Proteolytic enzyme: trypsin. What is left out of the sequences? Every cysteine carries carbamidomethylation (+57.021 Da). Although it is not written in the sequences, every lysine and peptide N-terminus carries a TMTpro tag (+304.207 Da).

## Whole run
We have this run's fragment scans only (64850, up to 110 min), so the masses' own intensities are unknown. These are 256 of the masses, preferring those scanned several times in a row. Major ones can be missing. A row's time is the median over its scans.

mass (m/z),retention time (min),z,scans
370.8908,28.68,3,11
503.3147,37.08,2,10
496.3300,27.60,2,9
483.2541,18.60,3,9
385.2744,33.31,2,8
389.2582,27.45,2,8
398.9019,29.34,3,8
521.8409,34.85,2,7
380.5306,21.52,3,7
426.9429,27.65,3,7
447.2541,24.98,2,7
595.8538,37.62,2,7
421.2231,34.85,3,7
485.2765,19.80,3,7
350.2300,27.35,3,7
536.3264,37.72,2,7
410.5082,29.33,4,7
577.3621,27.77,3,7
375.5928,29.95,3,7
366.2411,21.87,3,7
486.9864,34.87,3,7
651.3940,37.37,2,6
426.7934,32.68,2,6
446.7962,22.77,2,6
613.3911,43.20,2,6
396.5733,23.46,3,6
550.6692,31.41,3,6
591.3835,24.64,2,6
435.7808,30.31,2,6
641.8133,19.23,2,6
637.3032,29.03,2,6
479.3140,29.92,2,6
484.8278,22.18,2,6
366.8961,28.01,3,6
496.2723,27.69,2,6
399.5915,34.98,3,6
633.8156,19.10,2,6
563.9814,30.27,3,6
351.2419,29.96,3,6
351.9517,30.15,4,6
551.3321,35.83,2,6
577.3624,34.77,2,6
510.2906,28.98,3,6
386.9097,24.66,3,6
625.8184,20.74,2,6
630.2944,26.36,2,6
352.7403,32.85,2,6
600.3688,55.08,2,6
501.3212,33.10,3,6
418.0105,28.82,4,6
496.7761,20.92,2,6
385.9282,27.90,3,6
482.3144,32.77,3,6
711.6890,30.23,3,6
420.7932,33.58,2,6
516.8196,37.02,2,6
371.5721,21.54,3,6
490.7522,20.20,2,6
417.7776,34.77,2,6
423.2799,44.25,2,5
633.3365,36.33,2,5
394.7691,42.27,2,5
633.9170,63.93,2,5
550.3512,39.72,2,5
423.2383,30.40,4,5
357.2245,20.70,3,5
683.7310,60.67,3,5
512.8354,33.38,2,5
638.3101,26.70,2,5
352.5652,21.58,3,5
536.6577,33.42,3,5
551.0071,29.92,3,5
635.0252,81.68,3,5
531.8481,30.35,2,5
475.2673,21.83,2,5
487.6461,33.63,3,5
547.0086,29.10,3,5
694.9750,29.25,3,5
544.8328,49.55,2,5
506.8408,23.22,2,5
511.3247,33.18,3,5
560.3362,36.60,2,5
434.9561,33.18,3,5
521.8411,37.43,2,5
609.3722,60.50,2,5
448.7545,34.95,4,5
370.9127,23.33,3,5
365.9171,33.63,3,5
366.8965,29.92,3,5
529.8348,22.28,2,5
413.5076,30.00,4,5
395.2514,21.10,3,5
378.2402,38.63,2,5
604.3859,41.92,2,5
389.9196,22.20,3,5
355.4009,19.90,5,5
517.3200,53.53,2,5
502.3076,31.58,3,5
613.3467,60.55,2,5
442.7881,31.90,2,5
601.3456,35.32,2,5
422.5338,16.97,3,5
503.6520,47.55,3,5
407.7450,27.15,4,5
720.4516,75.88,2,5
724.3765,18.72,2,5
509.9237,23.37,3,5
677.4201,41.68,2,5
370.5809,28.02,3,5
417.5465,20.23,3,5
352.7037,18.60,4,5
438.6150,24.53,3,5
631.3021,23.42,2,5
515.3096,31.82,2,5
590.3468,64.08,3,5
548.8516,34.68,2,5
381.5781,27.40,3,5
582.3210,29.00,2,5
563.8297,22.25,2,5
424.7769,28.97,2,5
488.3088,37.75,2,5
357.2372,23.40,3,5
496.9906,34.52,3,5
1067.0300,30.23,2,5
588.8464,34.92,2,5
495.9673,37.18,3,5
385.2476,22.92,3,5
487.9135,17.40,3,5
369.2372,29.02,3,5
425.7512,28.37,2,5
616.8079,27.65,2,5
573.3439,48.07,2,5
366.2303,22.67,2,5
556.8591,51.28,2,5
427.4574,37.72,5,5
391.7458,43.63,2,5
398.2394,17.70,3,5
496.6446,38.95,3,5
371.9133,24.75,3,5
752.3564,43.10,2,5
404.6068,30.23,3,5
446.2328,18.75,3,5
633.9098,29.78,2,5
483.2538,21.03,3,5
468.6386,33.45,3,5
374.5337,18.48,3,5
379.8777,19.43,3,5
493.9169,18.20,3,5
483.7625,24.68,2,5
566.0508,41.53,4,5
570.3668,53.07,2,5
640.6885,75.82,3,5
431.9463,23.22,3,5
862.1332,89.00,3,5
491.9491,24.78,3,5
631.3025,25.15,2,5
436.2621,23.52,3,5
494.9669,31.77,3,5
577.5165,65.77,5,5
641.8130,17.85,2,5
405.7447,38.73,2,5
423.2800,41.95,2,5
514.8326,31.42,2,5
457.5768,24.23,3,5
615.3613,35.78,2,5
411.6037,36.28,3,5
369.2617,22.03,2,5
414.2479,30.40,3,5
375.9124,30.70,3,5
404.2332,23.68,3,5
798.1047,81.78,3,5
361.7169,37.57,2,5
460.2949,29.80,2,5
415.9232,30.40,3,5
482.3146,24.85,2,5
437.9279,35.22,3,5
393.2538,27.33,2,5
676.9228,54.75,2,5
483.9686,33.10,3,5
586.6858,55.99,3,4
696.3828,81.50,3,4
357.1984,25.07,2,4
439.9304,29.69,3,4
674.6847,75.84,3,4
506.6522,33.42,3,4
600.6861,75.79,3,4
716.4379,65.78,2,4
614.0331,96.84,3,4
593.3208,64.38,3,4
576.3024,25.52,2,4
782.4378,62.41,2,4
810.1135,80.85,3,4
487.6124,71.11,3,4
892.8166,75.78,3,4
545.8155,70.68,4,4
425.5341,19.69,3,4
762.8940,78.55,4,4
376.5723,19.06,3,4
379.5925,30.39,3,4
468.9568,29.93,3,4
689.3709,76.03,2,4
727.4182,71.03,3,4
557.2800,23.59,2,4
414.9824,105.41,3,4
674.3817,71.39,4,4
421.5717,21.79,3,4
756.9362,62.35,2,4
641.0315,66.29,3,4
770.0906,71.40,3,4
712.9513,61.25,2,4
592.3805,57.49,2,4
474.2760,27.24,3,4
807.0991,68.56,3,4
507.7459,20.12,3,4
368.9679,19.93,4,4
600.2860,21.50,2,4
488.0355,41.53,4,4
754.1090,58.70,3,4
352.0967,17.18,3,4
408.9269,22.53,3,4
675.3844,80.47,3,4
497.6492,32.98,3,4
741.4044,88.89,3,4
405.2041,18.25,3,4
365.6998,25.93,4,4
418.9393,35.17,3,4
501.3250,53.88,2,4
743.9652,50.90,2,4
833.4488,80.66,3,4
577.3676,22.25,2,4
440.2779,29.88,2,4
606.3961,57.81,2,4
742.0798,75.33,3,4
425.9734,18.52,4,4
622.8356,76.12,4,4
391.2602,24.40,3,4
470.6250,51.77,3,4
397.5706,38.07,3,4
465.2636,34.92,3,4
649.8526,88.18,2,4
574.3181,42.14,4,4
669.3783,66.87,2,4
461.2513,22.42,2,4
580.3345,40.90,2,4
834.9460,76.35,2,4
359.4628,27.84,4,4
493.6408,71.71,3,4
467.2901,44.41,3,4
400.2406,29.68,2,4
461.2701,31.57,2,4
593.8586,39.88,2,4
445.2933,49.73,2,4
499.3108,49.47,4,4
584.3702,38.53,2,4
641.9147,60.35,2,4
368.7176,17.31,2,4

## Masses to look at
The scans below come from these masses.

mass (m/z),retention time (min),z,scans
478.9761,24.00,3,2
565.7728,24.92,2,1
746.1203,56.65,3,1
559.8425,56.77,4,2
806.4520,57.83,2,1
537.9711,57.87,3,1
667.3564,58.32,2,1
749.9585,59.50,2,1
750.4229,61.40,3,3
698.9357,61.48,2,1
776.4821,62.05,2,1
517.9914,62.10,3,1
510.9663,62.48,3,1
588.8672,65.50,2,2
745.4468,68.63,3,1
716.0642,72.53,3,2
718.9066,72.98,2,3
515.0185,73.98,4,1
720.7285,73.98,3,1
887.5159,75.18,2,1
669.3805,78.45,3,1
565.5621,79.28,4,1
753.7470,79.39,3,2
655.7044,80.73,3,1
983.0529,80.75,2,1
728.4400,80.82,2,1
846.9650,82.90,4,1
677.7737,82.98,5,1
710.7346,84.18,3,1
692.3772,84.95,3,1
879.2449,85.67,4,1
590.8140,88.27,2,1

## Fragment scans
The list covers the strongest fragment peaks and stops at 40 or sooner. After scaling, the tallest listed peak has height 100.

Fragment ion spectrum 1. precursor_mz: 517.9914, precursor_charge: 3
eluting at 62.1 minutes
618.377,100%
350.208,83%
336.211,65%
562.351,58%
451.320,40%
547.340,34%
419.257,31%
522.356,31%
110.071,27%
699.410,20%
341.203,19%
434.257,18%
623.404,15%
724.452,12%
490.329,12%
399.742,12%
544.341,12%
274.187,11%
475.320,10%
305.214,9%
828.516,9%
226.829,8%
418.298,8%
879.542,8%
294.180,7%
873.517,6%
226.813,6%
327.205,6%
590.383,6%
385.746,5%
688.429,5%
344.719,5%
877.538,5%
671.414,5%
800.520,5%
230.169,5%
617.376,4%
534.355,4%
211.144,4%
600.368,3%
Top candidate: EIAPLTTAK
Estimated confidence: 0.99
Runners-up: none
Interpreted peaks: 618.377 [b3], 451.320 [y1], 547.340 [b2], 522.356 [y2], 434.257 [b1], 623.404 [y3], 724.452 [y4], 305.214 [intact tag], 828.516 [b5], 590.383 [a3], 800.520 [a5], 600.368 [b3-H2O]

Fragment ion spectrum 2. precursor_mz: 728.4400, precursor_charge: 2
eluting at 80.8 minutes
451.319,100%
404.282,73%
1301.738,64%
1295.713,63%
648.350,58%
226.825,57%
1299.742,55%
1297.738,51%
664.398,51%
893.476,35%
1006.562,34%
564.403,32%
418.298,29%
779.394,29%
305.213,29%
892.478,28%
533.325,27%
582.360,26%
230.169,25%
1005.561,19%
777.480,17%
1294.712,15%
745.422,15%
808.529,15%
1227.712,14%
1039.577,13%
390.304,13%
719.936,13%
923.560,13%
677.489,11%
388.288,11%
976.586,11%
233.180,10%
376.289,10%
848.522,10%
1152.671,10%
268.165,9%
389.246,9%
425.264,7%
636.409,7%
Top candidate: LDDMLLK
Estimated confidence: 0.99
Runners-up: none
Interpreted peaks: 451.319 [y1], 648.350 [b3], 564.403 [y2], 418.298 [b1], 779.394 [b4], 305.213 [intact tag], 892.478 [b5], 533.325 [b2], 1005.561 [b6], 808.529 [y4], 390.304 [a1], 923.560 [y5], 677.489 [y3]
Probable second peptide in the scan: VPYIAQVM[Oxidation]NDAPAVASTDYMK, charge 4, m/z 727.88; its peaks: 582.360 [y2], 664.398 [b3], 745.422 [y3], 777.480 [b4], 848.522 [b5]

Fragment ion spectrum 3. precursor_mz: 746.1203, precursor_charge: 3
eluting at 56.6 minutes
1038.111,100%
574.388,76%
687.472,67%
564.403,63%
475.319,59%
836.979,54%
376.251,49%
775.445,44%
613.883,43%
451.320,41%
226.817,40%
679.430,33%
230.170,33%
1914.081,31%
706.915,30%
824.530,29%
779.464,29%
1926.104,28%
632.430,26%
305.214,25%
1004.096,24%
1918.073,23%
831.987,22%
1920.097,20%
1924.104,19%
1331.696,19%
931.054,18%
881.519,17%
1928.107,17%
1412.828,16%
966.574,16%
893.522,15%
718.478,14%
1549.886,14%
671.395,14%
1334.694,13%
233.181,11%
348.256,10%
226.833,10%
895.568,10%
Top candidate: AVVIHADKDDLK
Estimated confidence: 0.99
Runners-up: none
Interpreted peaks: 574.388 [b3], 687.472 [b4], 564.403 [y2], 475.319 [b2], 836.979 [b10^2], 376.251 [b1], 775.445 [y8^2], 613.883 [y5^2], 451.320 [y1], 679.430 [y3], 706.915 [y7^2], 824.530 [b5], 779.464 [b9^2], 305.214 [intact tag], 831.987 [y9^2], 931.054 [y11^2], 881.519 [y10^2], 1412.828 [y7], 893.522 [b11^2], 1549.886 [y8], 671.395 [y6^2], 348.256 [a1], 895.568 [b6]

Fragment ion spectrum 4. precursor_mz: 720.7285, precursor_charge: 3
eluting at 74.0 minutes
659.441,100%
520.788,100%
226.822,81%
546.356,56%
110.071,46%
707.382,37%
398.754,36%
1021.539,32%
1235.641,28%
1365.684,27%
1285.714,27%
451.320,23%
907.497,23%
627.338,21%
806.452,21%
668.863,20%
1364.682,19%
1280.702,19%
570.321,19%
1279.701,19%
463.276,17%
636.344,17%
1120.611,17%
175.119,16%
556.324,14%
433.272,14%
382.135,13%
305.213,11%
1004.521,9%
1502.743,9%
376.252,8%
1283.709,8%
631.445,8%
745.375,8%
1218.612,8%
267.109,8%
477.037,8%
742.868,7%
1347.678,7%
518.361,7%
Top candidate: AGLLHEDVNTVAGFGLSR
Estimated confidence: 0.99
Runners-up: none
Interpreted peaks: 659.441 [b4], 520.788 [b7^2], 546.356 [b3], 110.071 [imm(H)], 707.382 [y7], 398.754 [b5^2], 1021.539 [y10], 1235.641 [y12], 1365.684 [y13 M+1], 907.497 [y9], 627.338 [b9^2], 806.452 [y8], 668.863 [b10-H2O^2], 1364.682 [y13], 570.321 [b8^2], 463.276 [b6^2], 636.344 [y6], 1120.611 [y11], 175.119 [y1], 433.272 [b2], 382.135 [HED internal], 305.213 [intact tag], 1004.521 [y10-NH3], 376.252 [b1], 631.445 [a4], 1218.612 [y12-NH3], 267.109 [HE internal], 518.361 [a3]

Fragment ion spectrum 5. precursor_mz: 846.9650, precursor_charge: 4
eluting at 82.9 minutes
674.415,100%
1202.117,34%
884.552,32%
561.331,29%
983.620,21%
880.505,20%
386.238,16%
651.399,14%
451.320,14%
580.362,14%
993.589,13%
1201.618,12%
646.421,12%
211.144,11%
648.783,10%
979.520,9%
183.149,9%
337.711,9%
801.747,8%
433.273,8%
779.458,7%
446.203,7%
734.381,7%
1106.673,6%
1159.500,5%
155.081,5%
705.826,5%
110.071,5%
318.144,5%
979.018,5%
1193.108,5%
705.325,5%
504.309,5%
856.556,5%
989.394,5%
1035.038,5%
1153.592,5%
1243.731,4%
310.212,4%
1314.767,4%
Top candidate: QAGLPLVPGYQGENQDVAHLITQAEK
Estimated confidence: 0.99
Runners-up: none
Interpreted peaks: 674.415 [b4], 884.552 [b6], 561.331 [b3], 983.620 [b7], 880.505 [y5], 651.399 [y3], 451.320 [y1], 580.362 [y2], 993.589 [y6], 1201.618 [y19^2], 646.421 [a4], 211.144 [LP internal], 979.520 [y15^2 M+1], 183.149 [LP-CO internal], 433.273 [b1], 779.458 [y4], 446.203 [PGYQ internal], 1106.673 [y7], 155.081 [PG internal], 110.071 [imm(H)], 318.144 [PGY internal], 979.018 [y15^2], 1193.108 [y19-NH3^2], 504.309 [b2], 856.556 [a6], 1243.731 [y8], 310.212 [PLV internal], 1314.767 [y9]

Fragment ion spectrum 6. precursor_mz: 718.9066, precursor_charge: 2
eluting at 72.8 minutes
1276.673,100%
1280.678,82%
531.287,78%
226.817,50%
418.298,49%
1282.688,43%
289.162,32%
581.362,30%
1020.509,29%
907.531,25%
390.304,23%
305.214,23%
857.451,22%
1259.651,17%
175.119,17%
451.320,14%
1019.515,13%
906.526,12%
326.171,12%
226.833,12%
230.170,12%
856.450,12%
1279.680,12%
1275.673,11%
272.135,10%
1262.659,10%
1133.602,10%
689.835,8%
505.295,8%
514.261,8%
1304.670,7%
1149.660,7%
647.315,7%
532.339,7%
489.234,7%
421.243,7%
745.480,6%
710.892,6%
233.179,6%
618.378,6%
Top candidate: IYPLDLENR
Estimated confidence: 0.99
Runners-up: none
Interpreted peaks: 531.287 [y4], 418.298 [b1], 289.162 [y2], 581.362 [b2], 390.304 [a1], 305.214 [intact tag], 175.119 [y1], 1019.515 [y8], 906.526 [b5], 326.171 [PLD internal], 856.450 [y7], 272.135 [y2-NH3], 514.261 [y4-NH3], 489.234 [YPLD internal]

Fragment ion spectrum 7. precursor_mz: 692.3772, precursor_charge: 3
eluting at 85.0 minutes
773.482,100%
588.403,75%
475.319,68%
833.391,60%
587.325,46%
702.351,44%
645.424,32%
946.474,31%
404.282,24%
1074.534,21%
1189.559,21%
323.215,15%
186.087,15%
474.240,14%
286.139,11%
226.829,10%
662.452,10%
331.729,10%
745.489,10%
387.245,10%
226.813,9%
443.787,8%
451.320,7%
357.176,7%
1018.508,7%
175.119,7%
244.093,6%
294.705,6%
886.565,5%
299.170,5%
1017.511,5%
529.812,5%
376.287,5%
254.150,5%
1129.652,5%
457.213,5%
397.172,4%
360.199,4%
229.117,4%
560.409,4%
Top candidate: VALGQIDGALMDINNAR
Estimated confidence: 0.99
Runners-up: none
Interpreted peaks: 773.482 [b5], 588.403 [b3], 475.319 [b2], 833.391 [y7], 587.325 [y5], 702.351 [y6], 645.424 [b4], 946.474 [y8], 404.282 [b1], 1074.534 [y10], 1189.559 [y11], 186.087 [GQ internal], 474.240 [y4], 286.139 [IDG internal], 745.489 [a5], 357.176 [QID internal], 1018.508 [y9 M+1], 175.119 [y1], 244.093 [DGA internal], 886.565 [b6], 299.170 [LGQ internal], 1017.511 [y9], 376.287 [a1], 1129.652 [b9], 457.213 [y4-NH3], 360.199 [y3], 229.117 [ID internal], 560.409 [a3]

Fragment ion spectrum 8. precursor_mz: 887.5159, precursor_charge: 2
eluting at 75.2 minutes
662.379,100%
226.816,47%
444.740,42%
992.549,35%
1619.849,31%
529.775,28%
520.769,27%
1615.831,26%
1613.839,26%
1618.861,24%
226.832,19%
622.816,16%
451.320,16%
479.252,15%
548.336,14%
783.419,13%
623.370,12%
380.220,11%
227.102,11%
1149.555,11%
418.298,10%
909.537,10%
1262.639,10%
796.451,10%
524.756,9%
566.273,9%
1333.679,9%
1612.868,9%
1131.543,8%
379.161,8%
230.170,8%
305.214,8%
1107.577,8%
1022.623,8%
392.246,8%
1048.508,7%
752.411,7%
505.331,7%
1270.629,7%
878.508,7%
Top candidate: LSQYILEGDK
Estimated confidence: 0.90
Runners-up: none
Interpreted peaks: 451.320 [y1], 548.336 [y2-H2O], 623.370 [y3], 418.298 [b1], 909.537 [b5], 796.451 [b4], 305.214 [intact tag], 1022.623 [b6], 752.411 [y4], 505.331 [b2], 878.508 [precursor-H2O^2]

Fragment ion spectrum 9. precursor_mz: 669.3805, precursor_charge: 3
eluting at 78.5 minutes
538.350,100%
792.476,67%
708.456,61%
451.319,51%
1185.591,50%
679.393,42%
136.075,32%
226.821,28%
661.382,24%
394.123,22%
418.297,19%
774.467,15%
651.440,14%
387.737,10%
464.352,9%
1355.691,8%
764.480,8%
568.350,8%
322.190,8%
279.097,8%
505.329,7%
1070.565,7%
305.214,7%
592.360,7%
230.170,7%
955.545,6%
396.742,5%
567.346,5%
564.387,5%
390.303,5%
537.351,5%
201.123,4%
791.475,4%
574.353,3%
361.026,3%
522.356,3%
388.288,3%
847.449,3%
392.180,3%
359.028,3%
Top candidate: ISSSLYDDIGISK
Estimated confidence: 0.99
Runners-up: none
Interpreted peaks: 538.350 [y2], 792.476 [b5], 708.456 [y4], 451.319 [y1], 1185.591 [b8], 679.393 [b4], 136.075 [imm(Y)], 661.382 [b4-H2O], 394.123 [YDD internal], 418.297 [b1], 774.467 [b5-H2O], 651.440 [y3], 1355.691 [b10], 764.480 [a5], 279.097 [YD internal], 505.329 [b2], 1070.565 [b7], 305.214 [intact tag], 592.360 [b3], 955.545 [b6], 390.303 [a1], 201.123 [SL internal], 574.353 [b3-H2O], 392.180 [LYD internal]

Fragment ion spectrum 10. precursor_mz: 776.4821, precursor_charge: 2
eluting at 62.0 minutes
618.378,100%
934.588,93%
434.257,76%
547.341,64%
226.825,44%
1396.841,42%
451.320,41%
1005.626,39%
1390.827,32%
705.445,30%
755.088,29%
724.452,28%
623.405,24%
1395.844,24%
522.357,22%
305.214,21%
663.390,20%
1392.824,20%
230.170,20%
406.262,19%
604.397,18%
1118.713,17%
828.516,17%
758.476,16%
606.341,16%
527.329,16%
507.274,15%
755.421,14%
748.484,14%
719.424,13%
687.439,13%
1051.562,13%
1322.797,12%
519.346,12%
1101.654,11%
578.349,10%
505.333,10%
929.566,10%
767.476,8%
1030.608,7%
Same neutral mass as scan 1, in a different charge state and at about the same time. Recurring here: that scan's b1, b2, b3, b5, y1, y2, y3 and y4.
Top candidate: EIAPLTTAK
Estimated confidence: 0.99
Runners-up: none
Interpreted peaks: 618.378 [b3], 934.588 [y6], 434.257 [b1], 547.341 [b2], 451.320 [y1], 1005.626 [y7], 724.452 [y4], 623.405 [y3], 522.357 [y2], 305.214 [intact tag], 406.262 [a1], 1118.713 [y8], 828.516 [b5], 519.346 [a2], 1101.654 [b8], 505.333 [y2-NH3], 929.566 [b6], 767.476 [precursor-H2O^2], 1030.608 [b7]

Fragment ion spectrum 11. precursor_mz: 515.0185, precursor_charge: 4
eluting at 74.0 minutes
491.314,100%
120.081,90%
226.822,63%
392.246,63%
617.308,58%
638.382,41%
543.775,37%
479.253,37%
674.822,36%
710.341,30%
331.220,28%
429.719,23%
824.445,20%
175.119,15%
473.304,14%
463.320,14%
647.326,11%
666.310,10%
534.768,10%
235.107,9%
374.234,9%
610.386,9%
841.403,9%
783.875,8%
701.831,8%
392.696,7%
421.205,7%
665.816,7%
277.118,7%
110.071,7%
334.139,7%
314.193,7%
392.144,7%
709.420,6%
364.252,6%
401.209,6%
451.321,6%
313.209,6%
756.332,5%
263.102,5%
Top candidate: SVFADFEVGHAFDRR
Estimated confidence: 0.99
Runners-up: none
Interpreted peaks: 491.314 [b2], 120.081 [imm(F)], 392.246 [b1], 617.308 [y10^2], 638.382 [b3], 543.775 [y9^2], 479.253 [y8^2], 674.822 [y11^2], 710.341 [y12^2], 331.220 [y2], 429.719 [y7^2], 824.445 [b5], 175.119 [y1], 473.304 [b2-H2O], 463.320 [a2], 647.326 [y5-NH3], 666.310 [y11-NH3^2], 534.768 [y9-H2O^2], 235.107 [DF-CO internal], 610.386 [a3], 841.403 [y7-NH3], 783.875 [y13^2], 701.831 [y12-NH3^2], 392.696 [y6-NH3^2], 421.205 [y7-NH3^2], 665.816 [y11-H2O^2], 277.118 [FE internal], 110.071 [imm(H)], 334.139 [FAD internal], 314.193 [y2-NH3], 392.144 [DFE internal], 709.420 [b4], 364.252 [a1], 401.209 [y6^2], 313.209 [y2-H2O], 263.102 [DF internal]

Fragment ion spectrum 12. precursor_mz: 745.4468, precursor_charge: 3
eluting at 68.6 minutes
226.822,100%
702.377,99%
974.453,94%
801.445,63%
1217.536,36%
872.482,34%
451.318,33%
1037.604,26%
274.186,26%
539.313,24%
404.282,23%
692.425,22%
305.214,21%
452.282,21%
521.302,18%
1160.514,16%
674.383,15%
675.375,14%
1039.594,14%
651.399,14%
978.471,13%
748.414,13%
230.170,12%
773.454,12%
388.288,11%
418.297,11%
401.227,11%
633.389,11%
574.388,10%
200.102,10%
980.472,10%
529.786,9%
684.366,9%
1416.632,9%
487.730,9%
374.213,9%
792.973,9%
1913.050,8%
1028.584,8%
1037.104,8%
Top candidate: VVADLYKADAEK
Estimated confidence: 0.90
Runners-up: none
Interpreted peaks: 451.318 [y1], 404.282 [b1], 305.214 [intact tag], 651.399 [y3], 748.414 [y4-H2O], 773.454 [y8^2], 633.389 [y3-H2O], 574.388 [b3]

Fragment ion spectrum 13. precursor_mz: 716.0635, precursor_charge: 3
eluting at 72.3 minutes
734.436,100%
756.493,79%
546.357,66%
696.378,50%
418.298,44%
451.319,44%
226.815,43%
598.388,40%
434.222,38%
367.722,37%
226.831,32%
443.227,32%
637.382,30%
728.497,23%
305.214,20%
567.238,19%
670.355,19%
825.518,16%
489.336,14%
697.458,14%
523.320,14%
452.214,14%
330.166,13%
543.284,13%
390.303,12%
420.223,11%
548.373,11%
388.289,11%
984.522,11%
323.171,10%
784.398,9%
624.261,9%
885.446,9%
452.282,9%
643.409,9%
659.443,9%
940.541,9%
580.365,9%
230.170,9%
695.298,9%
Top candidate: FAM[Oxidation]NTVTLDVPGEK
Estimated confidence: 0.99
Runners-up: none
Interpreted peaks: 734.436 [y4], 451.319 [y1], 367.722 [y4^2], 637.382 [y3], 305.214 [intact tag], 670.355 [b3], 523.320 [b2], 330.166 [TLD internal], 984.522 [b6], 784.398 [b4], 885.446 [b5], 452.282 [b1], 580.365 [y2]
Probable second peptide in the scan: IQPLPPQEDGAVFK, charge 3, m/z 716.42; its peaks: 546.357 [b2], 598.388 [y2], 643.409 [b3], 697.458 [y3], 756.493 [b4], 825.518 [y5], 940.541 [y6]

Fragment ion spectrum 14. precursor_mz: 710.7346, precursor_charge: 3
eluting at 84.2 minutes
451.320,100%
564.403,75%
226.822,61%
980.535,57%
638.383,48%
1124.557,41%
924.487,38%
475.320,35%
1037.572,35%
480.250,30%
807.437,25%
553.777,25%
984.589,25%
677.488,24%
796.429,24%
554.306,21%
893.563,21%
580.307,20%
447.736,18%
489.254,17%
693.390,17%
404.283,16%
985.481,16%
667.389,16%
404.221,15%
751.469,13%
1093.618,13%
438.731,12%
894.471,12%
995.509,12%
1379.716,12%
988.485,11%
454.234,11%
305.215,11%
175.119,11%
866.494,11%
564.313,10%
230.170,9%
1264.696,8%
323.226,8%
Top candidate: VAYIDGGILQEIHIER
Estimated confidence: 0.99
Runners-up: none
Interpreted peaks: 980.535 [b7], 638.383 [b3], 924.487 [y7], 475.320 [b2], 1037.572 [y8], 796.429 [y6], 554.306 [y4], 404.283 [b1], 667.389 [y5], 751.469 [b4], 1093.618 [b8], 1379.716 [y12], 454.234 [y7-NH3^2], 305.215 [intact tag], 175.119 [y1], 866.494 [b5], 1264.696 [y11]

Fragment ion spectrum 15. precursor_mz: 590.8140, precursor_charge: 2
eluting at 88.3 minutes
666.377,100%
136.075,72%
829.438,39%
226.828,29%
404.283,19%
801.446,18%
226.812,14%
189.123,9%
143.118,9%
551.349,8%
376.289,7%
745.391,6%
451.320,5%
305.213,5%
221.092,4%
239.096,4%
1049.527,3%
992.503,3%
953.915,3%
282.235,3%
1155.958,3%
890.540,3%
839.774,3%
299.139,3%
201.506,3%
Top candidate: VFDYYGL
Estimated confidence: 0.99
Runners-up: none
Interpreted peaks: 666.377 [b3], 136.075 [imm(Y)], 829.438 [b4], 404.283 [b1], 801.446 [a4], 189.123 [y2], 551.349 [b2], 376.289 [a1], 305.213 [intact tag], 221.092 [YG internal], 1049.527 [b6], 992.503 [b5]

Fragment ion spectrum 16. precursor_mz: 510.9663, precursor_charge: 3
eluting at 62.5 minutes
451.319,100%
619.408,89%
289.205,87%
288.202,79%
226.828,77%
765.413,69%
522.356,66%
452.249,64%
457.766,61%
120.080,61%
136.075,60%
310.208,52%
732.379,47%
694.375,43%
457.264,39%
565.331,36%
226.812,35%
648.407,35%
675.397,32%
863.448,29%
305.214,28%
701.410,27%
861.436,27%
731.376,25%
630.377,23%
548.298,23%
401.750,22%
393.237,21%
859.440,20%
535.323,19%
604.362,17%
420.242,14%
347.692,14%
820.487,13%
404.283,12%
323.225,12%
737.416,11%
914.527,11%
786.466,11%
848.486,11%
Top candidate: M[Oxidation]IEAFPAK
Estimated confidence: 0.99
Runners-up: none
Interpreted peaks: 451.319 [y1], 619.408 [y3], 765.413 [b4], 522.356 [y2], 452.249 [b1], 120.080 [imm(F)], 310.208 [y3^2], 694.375 [b3], 565.331 [b2], 305.214 [intact tag], 701.410 [b4-CH4SO], 630.377 [b3-CH4SO], 820.487 [y5-NH3], 737.416 [a4], 848.486 [b5-CH4SO]

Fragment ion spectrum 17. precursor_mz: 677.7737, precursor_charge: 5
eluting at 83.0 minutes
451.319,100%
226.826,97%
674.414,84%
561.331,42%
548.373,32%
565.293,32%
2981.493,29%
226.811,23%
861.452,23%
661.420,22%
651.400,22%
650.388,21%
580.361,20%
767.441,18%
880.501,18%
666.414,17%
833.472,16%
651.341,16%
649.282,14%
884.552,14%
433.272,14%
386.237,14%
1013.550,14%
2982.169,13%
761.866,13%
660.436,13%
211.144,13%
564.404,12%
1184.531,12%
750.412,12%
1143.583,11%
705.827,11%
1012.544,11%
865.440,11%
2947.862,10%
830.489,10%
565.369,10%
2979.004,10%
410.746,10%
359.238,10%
Same neutral mass as scan 5, in a different charge state and at about the same time. The peaks in common include that scan's b1, b3, b4, b6, y1, y2, y3 and y5.
Top candidate: QAGLPLVPGYQGENQDVAHLITQAEK
Estimated confidence: 0.90
Runners-up: none
Interpreted peaks: 451.319 [y1], 674.414 [b4], 561.331 [b3], 651.400 [y3], 580.361 [y2], 880.501 [y5], 884.552 [b6], 433.272 [b1]

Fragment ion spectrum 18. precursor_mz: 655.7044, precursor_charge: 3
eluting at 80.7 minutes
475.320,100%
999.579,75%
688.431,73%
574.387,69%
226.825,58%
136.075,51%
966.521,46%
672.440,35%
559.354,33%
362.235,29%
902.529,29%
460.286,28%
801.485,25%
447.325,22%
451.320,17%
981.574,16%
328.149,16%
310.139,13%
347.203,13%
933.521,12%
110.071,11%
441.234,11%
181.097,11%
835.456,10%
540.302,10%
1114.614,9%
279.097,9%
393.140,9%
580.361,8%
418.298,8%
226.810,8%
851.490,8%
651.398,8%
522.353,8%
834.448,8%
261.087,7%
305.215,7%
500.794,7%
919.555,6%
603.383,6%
Top candidate: GIVNYDPTELVITAR
Estimated confidence: 0.99
Runners-up: none
Interpreted peaks: 475.320 [b2], 999.579 [y9], 688.431 [b4], 574.387 [b3], 136.075 [imm(Y)], 966.521 [b6], 672.440 [y6], 559.354 [y5], 362.235 [b1], 902.529 [y8], 460.286 [y4], 801.485 [y7], 447.325 [a2], 981.574 [y9-H2O], 328.149 [PTE internal], 310.139 [PTE-H2O internal], 347.203 [y3], 441.234 [PTEL internal], 540.302 [PTELV internal], 1114.614 [y10], 279.097 [YD internal], 393.140 [NYD internal], 851.490 [b5], 305.215 [intact tag]

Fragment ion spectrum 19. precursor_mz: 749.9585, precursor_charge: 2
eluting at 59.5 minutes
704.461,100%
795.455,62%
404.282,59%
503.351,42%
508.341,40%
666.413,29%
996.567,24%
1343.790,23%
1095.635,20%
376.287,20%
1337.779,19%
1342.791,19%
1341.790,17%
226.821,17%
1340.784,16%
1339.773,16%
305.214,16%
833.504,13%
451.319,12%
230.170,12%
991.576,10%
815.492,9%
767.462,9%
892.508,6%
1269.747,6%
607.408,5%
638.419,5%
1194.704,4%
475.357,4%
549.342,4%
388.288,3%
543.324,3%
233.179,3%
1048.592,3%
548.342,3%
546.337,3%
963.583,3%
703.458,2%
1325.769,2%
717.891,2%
Top candidate: VVYEPVGK
Estimated confidence: 0.99
Runners-up: none
Interpreted peaks: 704.461 [y4], 795.455 [b4], 404.282 [b1], 503.351 [b2], 508.341 [y2], 666.413 [b3], 996.567 [y6], 1095.635 [y7], 376.287 [a1], 305.214 [intact tag], 833.504 [y5], 451.319 [y1], 991.576 [b6], 815.492 [y5-H2O], 767.462 [a4], 892.508 [b5], 607.408 [y3], 638.419 [a3], 475.357 [a2], 1048.592 [b7], 963.583 [a6]

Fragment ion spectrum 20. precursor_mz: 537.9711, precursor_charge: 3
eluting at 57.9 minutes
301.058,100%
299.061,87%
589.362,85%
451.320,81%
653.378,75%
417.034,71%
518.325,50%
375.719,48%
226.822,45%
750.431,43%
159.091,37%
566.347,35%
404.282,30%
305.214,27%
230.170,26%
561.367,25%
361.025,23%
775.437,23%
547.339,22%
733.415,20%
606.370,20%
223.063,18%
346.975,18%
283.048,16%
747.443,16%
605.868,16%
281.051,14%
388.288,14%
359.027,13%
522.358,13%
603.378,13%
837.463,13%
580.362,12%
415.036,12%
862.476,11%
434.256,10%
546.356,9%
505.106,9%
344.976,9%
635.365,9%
Top candidate: VNAWSPSDK
Estimated confidence: 0.99
Runners-up: none
Interpreted peaks: 589.362 [b3], 451.320 [y1], 653.378 [y3], 518.325 [b2], 375.719 [y4^2], 750.431 [y4], 159.091 [imm(W)], 566.347 [y2], 404.282 [b1], 305.214 [intact tag], 561.367 [a3], 775.437 [b4], 747.443 [a4], 837.463 [y5], 862.476 [b5], 635.365 [y3-H2O]

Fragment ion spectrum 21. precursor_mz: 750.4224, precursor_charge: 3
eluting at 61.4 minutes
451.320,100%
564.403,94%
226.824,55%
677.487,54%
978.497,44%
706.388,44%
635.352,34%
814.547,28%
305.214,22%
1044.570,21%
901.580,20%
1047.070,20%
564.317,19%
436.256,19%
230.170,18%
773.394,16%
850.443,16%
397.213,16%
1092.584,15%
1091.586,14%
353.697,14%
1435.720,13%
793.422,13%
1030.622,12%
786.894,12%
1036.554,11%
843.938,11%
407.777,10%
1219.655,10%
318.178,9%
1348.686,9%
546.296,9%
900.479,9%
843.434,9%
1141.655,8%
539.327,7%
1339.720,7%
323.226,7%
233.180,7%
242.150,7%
Top candidate: MQAASGQLQQ[Deamidated]SHLLK
Estimated confidence: 0.99
Runners-up: none
Interpreted peaks: 451.320 [y1], 564.403 [y2], 677.487 [y3], 978.497 [b7], 706.388 [b4], 635.352 [b3], 814.547 [y4], 305.214 [intact tag], 901.580 [y5], 564.317 [b2], 436.256 [b1], 850.443 [b6], 1092.584 [b8 M+1], 1091.586 [b8], 1435.720 [b11], 793.422 [b5], 1030.622 [y6], 786.894 [b12^2], 843.938 [b13^2 M+1], 407.777 [y4^2], 1348.686 [b10], 843.434 [b13^2], 1141.655 [y7-NH3], 242.150 [QL internal]

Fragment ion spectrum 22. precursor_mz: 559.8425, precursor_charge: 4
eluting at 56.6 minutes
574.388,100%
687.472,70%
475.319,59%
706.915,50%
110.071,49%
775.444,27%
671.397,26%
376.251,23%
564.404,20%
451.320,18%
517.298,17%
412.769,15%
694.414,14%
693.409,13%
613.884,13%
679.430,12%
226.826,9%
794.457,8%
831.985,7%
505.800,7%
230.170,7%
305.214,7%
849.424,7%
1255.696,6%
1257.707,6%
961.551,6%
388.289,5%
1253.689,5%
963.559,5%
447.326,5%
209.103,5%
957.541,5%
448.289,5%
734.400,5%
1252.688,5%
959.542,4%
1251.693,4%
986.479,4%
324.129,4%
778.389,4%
The same neutral mass as scan 3, at another charge and at about the same time. The peaks in common include that scan's y1, y2, y3, y5^2, y6^2, y7^2, y8^2 and y9^2.
Top candidate: AVVIHADKDDLK
Estimated confidence: 0.99
Runners-up: none
Interpreted peaks: 574.388 [b3], 687.472 [b4], 475.319 [b2], 706.915 [y7^2], 110.071 [imm(H)], 775.444 [y8^2], 671.397 [y6^2], 376.251 [b1], 564.404 [y2], 451.320 [y1], 517.298 [y8^3], 412.769 [b5^2], 613.884 [y5^2], 679.430 [y3], 794.457 [y4], 831.985 [y9^2], 505.800 [b7^2], 305.214 [intact tag], 447.326 [a2], 209.103 [HA internal], 448.289 [b6^2], 734.400 [ADKD internal], 324.129 [HAD internal], 778.389 [DKDD internal]

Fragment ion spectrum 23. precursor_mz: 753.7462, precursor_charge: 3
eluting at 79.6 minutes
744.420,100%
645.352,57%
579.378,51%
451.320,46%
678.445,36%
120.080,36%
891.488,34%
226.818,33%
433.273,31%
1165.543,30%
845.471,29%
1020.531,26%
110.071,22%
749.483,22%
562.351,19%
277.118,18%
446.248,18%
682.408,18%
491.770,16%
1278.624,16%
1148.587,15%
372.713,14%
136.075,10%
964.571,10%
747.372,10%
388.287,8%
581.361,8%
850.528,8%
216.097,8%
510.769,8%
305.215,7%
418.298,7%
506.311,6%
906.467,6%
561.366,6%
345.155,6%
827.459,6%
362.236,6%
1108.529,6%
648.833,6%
Top candidate: GAPDVFEQFNTAVQK
Estimated confidence: 0.99
Runners-up: none
Interpreted peaks: 744.420 [b5], 645.352 [b4], 579.378 [y2], 451.320 [y1], 678.445 [y3], 120.080 [imm(F)], 891.488 [b6], 433.273 [b2], 1020.531 [b7], 749.483 [y4], 562.351 [y2-NH3], 277.118 [FE internal], 1278.624 [b9-NH3], 1148.587 [b8], 964.571 [y6], 850.528 [y5], 216.097 [NT internal], 305.215 [intact tag], 561.366 [y2-H2O], 362.236 [b1]
Probable second peptide in the scan: LYTYHLGSDEAAEALFR, charge 3, m/z 754.06; its peaks: 506.311 [y4], 581.361 [b2], 682.408 [b3], 845.471 [b4], 906.467 [y8], 1108.529 [y10], 1165.543 [y11]

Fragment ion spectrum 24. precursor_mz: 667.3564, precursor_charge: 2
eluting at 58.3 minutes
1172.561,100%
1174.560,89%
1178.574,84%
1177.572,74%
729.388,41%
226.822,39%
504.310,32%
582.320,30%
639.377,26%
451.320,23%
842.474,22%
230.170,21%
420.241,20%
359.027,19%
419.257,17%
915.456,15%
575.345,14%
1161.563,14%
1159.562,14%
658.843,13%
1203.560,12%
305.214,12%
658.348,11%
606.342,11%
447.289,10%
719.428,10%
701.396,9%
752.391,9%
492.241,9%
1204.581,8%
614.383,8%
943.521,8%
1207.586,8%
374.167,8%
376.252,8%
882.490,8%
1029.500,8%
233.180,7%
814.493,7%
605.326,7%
Top candidate: NYFLTSER
Estimated confidence: 0.99
Runners-up: none
Interpreted peaks: 729.388 [b3], 582.320 [b2], 842.474 [b4], 419.257 [b1], 915.456 [y7], 658.843 [precursor-NH3^2], 305.214 [intact tag], 658.348 [precursor-H2O^2], 701.396 [a3], 752.391 [y6], 492.241 [y4], 943.521 [b5], 374.167 [y3-NH3], 605.326 [y5]

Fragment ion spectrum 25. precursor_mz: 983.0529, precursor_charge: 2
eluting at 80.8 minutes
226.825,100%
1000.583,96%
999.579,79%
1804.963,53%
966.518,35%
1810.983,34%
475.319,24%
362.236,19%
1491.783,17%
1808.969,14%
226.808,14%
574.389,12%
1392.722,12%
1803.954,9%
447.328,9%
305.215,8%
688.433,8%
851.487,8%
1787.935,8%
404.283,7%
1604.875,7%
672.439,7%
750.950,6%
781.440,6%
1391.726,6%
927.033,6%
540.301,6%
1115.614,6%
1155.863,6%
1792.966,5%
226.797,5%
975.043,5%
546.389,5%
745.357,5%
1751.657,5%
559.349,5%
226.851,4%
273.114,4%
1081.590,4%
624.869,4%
The same neutral mass as scan 18, in a different charge state and at about the same time. Shared peaks include that scan's b2, b3, b4, b5, b6, y5, y6 and y9.
Top candidate: GIVNYDPTELVITAR
Estimated confidence: 0.99
Runners-up: none
Interpreted peaks: 1000.583 [y9 M+1], 999.579 [y9], 966.518 [b6], 475.319 [b2], 362.236 [b1], 574.389 [b3], 447.328 [a2], 305.215 [intact tag], 688.433 [b4], 851.487 [b5], 672.439 [y6], 1391.726 [y12], 540.301 [PTELV internal], 546.389 [a3], 559.349 [y5]

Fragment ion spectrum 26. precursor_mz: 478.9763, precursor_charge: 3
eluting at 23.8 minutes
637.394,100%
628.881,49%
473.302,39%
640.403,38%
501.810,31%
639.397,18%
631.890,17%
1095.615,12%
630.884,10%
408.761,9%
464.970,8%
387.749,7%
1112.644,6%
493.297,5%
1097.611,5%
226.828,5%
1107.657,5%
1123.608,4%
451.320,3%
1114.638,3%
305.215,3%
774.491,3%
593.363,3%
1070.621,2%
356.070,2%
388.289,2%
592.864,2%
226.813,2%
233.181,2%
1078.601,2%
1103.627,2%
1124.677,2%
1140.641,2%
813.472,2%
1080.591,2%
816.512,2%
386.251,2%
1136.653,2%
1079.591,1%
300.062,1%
Top candidate: RAQRPAK
Estimated confidence: 0.90
Runners-up: none
Interpreted peaks: 473.302 [precursor-NH3^3], 408.761 [b4^2], 451.320 [y1], 305.215 [intact tag], 816.512 [b4]

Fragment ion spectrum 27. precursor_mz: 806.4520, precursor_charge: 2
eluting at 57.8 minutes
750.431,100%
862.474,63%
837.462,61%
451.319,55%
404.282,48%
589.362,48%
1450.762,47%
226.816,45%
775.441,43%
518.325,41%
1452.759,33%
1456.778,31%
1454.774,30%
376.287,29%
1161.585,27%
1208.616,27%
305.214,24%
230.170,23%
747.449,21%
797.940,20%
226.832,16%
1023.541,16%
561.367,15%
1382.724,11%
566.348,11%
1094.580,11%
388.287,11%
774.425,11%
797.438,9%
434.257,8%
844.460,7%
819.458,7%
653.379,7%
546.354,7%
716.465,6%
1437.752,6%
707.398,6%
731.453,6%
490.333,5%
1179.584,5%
The same neutral mass as scan 20, at another charge and at about the same time. The peaks in common include that scan's b3, b4, b5, y1, y2, y3, y4 and y5.
Top candidate: VNAWSPSDK
Estimated confidence: 0.99
Runners-up: none
Interpreted peaks: 750.431 [y4], 862.474 [b5], 837.462 [y5], 451.319 [y1], 404.282 [b1], 589.362 [b3], 775.441 [b4], 518.325 [b2], 376.287 [a1], 1161.585 [b8], 1208.616 [y8], 305.214 [intact tag], 747.449 [a4], 797.940 [precursor-NH3^2], 1023.541 [y6], 561.367 [a3], 566.348 [y2], 1094.580 [y7], 844.460 [b5-H2O], 819.458 [y5-H2O], 653.379 [y3], 490.333 [a2]

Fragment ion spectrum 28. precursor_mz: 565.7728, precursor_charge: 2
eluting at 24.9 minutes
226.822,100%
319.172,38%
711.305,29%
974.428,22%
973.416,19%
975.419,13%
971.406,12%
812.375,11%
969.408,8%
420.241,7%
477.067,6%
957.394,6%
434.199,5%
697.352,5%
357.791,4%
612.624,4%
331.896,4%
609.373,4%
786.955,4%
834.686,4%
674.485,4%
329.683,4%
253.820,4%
Top candidate: N[Deamidated]YNDSGR
Estimated confidence: 0.95
Runners-up: none
Interpreted peaks: 319.172 [y3], 711.305 [y6], 812.375 [b4], 420.241 [b1], 434.199 [y4], 697.352 [b3]

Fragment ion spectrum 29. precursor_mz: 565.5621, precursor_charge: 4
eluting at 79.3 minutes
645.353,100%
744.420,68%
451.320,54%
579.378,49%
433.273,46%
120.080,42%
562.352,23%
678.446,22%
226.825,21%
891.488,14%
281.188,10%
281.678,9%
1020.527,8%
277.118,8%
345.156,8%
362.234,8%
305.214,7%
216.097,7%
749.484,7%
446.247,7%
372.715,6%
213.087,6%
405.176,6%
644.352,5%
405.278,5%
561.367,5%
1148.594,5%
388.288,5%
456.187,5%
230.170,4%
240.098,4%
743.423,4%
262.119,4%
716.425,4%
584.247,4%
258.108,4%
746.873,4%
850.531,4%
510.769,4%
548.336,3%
The same neutral mass as scan 23, at another charge and at about the same time. Recurring here: that scan's b6, b7, b8, y1, y2, y3, y4 and y5.
Top candidate: GAPDVFEQFNTAVQK
Estimated confidence: 0.99
Runners-up: none
Interpreted peaks: 645.353 [b4], 744.420 [b5], 451.320 [y1], 579.378 [y2], 433.273 [b2], 120.080 [imm(F)], 562.352 [y2-NH3], 678.446 [y3], 891.488 [b6], 281.678 [y2-NH3^2], 1020.527 [b7], 277.118 [FE internal], 362.234 [b1], 305.214 [intact tag], 216.097 [NT internal], 749.484 [y4], 213.087 [PD internal], 405.176 [FEQ internal], 405.278 [a2], 561.367 [y2-H2O], 1148.594 [b8], 240.098 [EQ-H2O internal], 262.119 [FN internal], 716.425 [a5], 258.108 [EQ internal], 850.531 [y5]

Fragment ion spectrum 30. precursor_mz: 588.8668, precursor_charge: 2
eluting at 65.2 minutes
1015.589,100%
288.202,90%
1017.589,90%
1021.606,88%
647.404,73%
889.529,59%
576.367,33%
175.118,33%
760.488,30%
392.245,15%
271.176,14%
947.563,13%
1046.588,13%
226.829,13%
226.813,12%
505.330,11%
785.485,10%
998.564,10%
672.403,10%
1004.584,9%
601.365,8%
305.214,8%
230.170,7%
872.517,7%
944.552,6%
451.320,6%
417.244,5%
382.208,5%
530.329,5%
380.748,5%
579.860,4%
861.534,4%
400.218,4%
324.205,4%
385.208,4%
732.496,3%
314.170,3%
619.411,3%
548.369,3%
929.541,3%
Top candidate: SLAAIEIR
Estimated confidence: 0.99
Runners-up: none
Interpreted peaks: 288.202 [y2], 647.404 [b4], 889.529 [b6], 576.367 [b3], 175.118 [y1], 760.488 [b5], 392.245 [b1], 271.176 [y2-NH3], 505.330 [b2], 785.485 [y7], 672.403 [y6], 601.365 [y5], 305.214 [intact tag], 417.244 [y3], 530.329 [y4], 579.860 [precursor-H2O^2], 861.534 [a6], 400.218 [y3-NH3], 385.208 [AAIE internal], 732.496 [a5], 314.170 [AIE internal], 619.411 [a4], 548.369 [a3]

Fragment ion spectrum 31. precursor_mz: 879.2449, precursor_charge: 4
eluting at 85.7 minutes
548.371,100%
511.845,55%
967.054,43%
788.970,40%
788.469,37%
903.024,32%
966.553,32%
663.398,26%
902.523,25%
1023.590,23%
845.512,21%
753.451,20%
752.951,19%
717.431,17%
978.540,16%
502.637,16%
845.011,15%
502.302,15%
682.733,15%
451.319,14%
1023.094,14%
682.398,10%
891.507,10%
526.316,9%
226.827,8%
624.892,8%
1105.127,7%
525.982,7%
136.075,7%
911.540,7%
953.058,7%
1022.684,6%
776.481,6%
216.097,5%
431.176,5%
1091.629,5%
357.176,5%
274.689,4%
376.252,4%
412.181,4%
Top candidate: ATLKPEGQAALDQLYSQLSN[Deamidated]LDPK
Estimated confidence: 0.99
Runners-up: none
Interpreted peaks: 548.371 [y2], 511.845 [b4^2], 967.054 [b13^2 M+1], 788.970 [b10^2 M+1], 788.469 [b10^2], 903.024 [b12^2 M+1], 966.553 [b13^2], 663.398 [y3], 902.523 [b12^2], 1023.590 [b14^2 M+1], 845.512 [b11^2 M+1], 753.451 [b9^2 M+1], 752.951 [b9^2], 717.431 [b8^2], 978.540 [y6], 845.011 [b11^2], 451.319 [y1], 1023.094 [b14^2], 891.507 [y5], 624.892 [b6^2], 136.075 [imm(Y)], 1022.684 [b4], 776.481 [y4], 216.097 [SQ internal], 431.176 [SN[Deamidated]LD internal], 1091.629 [y7], 357.176 [LDQ internal], 274.689 [y2^2], 376.252 [b1], 412.181 [PEGQ internal]

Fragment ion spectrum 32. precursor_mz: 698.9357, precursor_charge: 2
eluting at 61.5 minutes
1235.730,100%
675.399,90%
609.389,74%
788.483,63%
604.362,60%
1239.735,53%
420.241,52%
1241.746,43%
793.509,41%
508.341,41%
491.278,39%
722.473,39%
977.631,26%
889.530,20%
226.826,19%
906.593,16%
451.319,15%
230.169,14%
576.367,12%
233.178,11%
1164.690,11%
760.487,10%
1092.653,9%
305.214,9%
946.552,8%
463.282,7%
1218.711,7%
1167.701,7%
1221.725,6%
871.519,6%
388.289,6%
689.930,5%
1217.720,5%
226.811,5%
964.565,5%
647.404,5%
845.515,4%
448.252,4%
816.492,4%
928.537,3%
Top candidate: DALAITGK
Estimated confidence: 0.99
Runners-up: none
Interpreted peaks: 675.399 [b4], 609.389 [y3], 788.483 [b5], 604.362 [b3], 420.241 [b1], 793.509 [y5], 508.341 [y2], 491.278 [b2], 722.473 [y4], 977.631 [y7], 889.530 [b6], 906.593 [y6], 451.319 [y1], 576.367 [a3], 760.487 [a5], 305.214 [intact tag], 946.552 [b7], 463.282 [a2], 871.519 [b6-H2O], 689.930 [precursor-H2O^2], 647.404 [a4], 928.537 [b7-H2O]

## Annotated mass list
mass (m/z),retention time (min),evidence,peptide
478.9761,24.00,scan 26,RAQRPAK
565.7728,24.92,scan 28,N[Deamidated]YNDSGR
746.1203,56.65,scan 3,AVVIHADKDDLK
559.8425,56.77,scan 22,AVVIHADKDDLK
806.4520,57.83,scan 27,VNAWSPSDK
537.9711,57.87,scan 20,VNAWSPSDK
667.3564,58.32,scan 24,NYFLTSER
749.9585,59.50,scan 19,VVYEPVGK
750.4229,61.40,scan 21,MQAASGQLQQ[Deamidated]SHLLK
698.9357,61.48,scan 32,DALAITGK
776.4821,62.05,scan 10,EIAPLTTAK
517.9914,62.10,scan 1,EIAPLTTAK
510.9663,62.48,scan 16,M[Oxidation]IEAFPAK
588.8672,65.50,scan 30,SLAAIEIR
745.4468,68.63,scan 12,VVADLYKADAEK
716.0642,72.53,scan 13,FAM[Oxidation]NTVTLDVPGEK
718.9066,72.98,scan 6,IYPLDLENR
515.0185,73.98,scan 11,SVFADFEVGHAFDRR
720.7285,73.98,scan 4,AGLLHEDVNTVAGFGLSR
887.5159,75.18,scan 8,LSQYILEGDK
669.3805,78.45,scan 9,ISSSLYDDIGISK
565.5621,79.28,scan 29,GAPDVFEQFNTAVQK
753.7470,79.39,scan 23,GAPDVFEQFNTAVQK
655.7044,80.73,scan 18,GIVNYDPTELVITAR
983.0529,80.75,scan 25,GIVNYDPTELVITAR
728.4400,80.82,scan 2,LDDMLLK
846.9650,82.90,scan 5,QAGLPLVPGYQGENQDVAHLITQAEK
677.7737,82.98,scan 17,QAGLPLVPGYQGENQDVAHLITQAEK
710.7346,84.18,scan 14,VAYIDGGILQEIHIER
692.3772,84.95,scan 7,VALGQIDGALMDINNAR
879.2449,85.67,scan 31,ATLKPEGQAALDQLYSQLSN[Deamidated]LDPK
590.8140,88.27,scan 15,VFDYYGL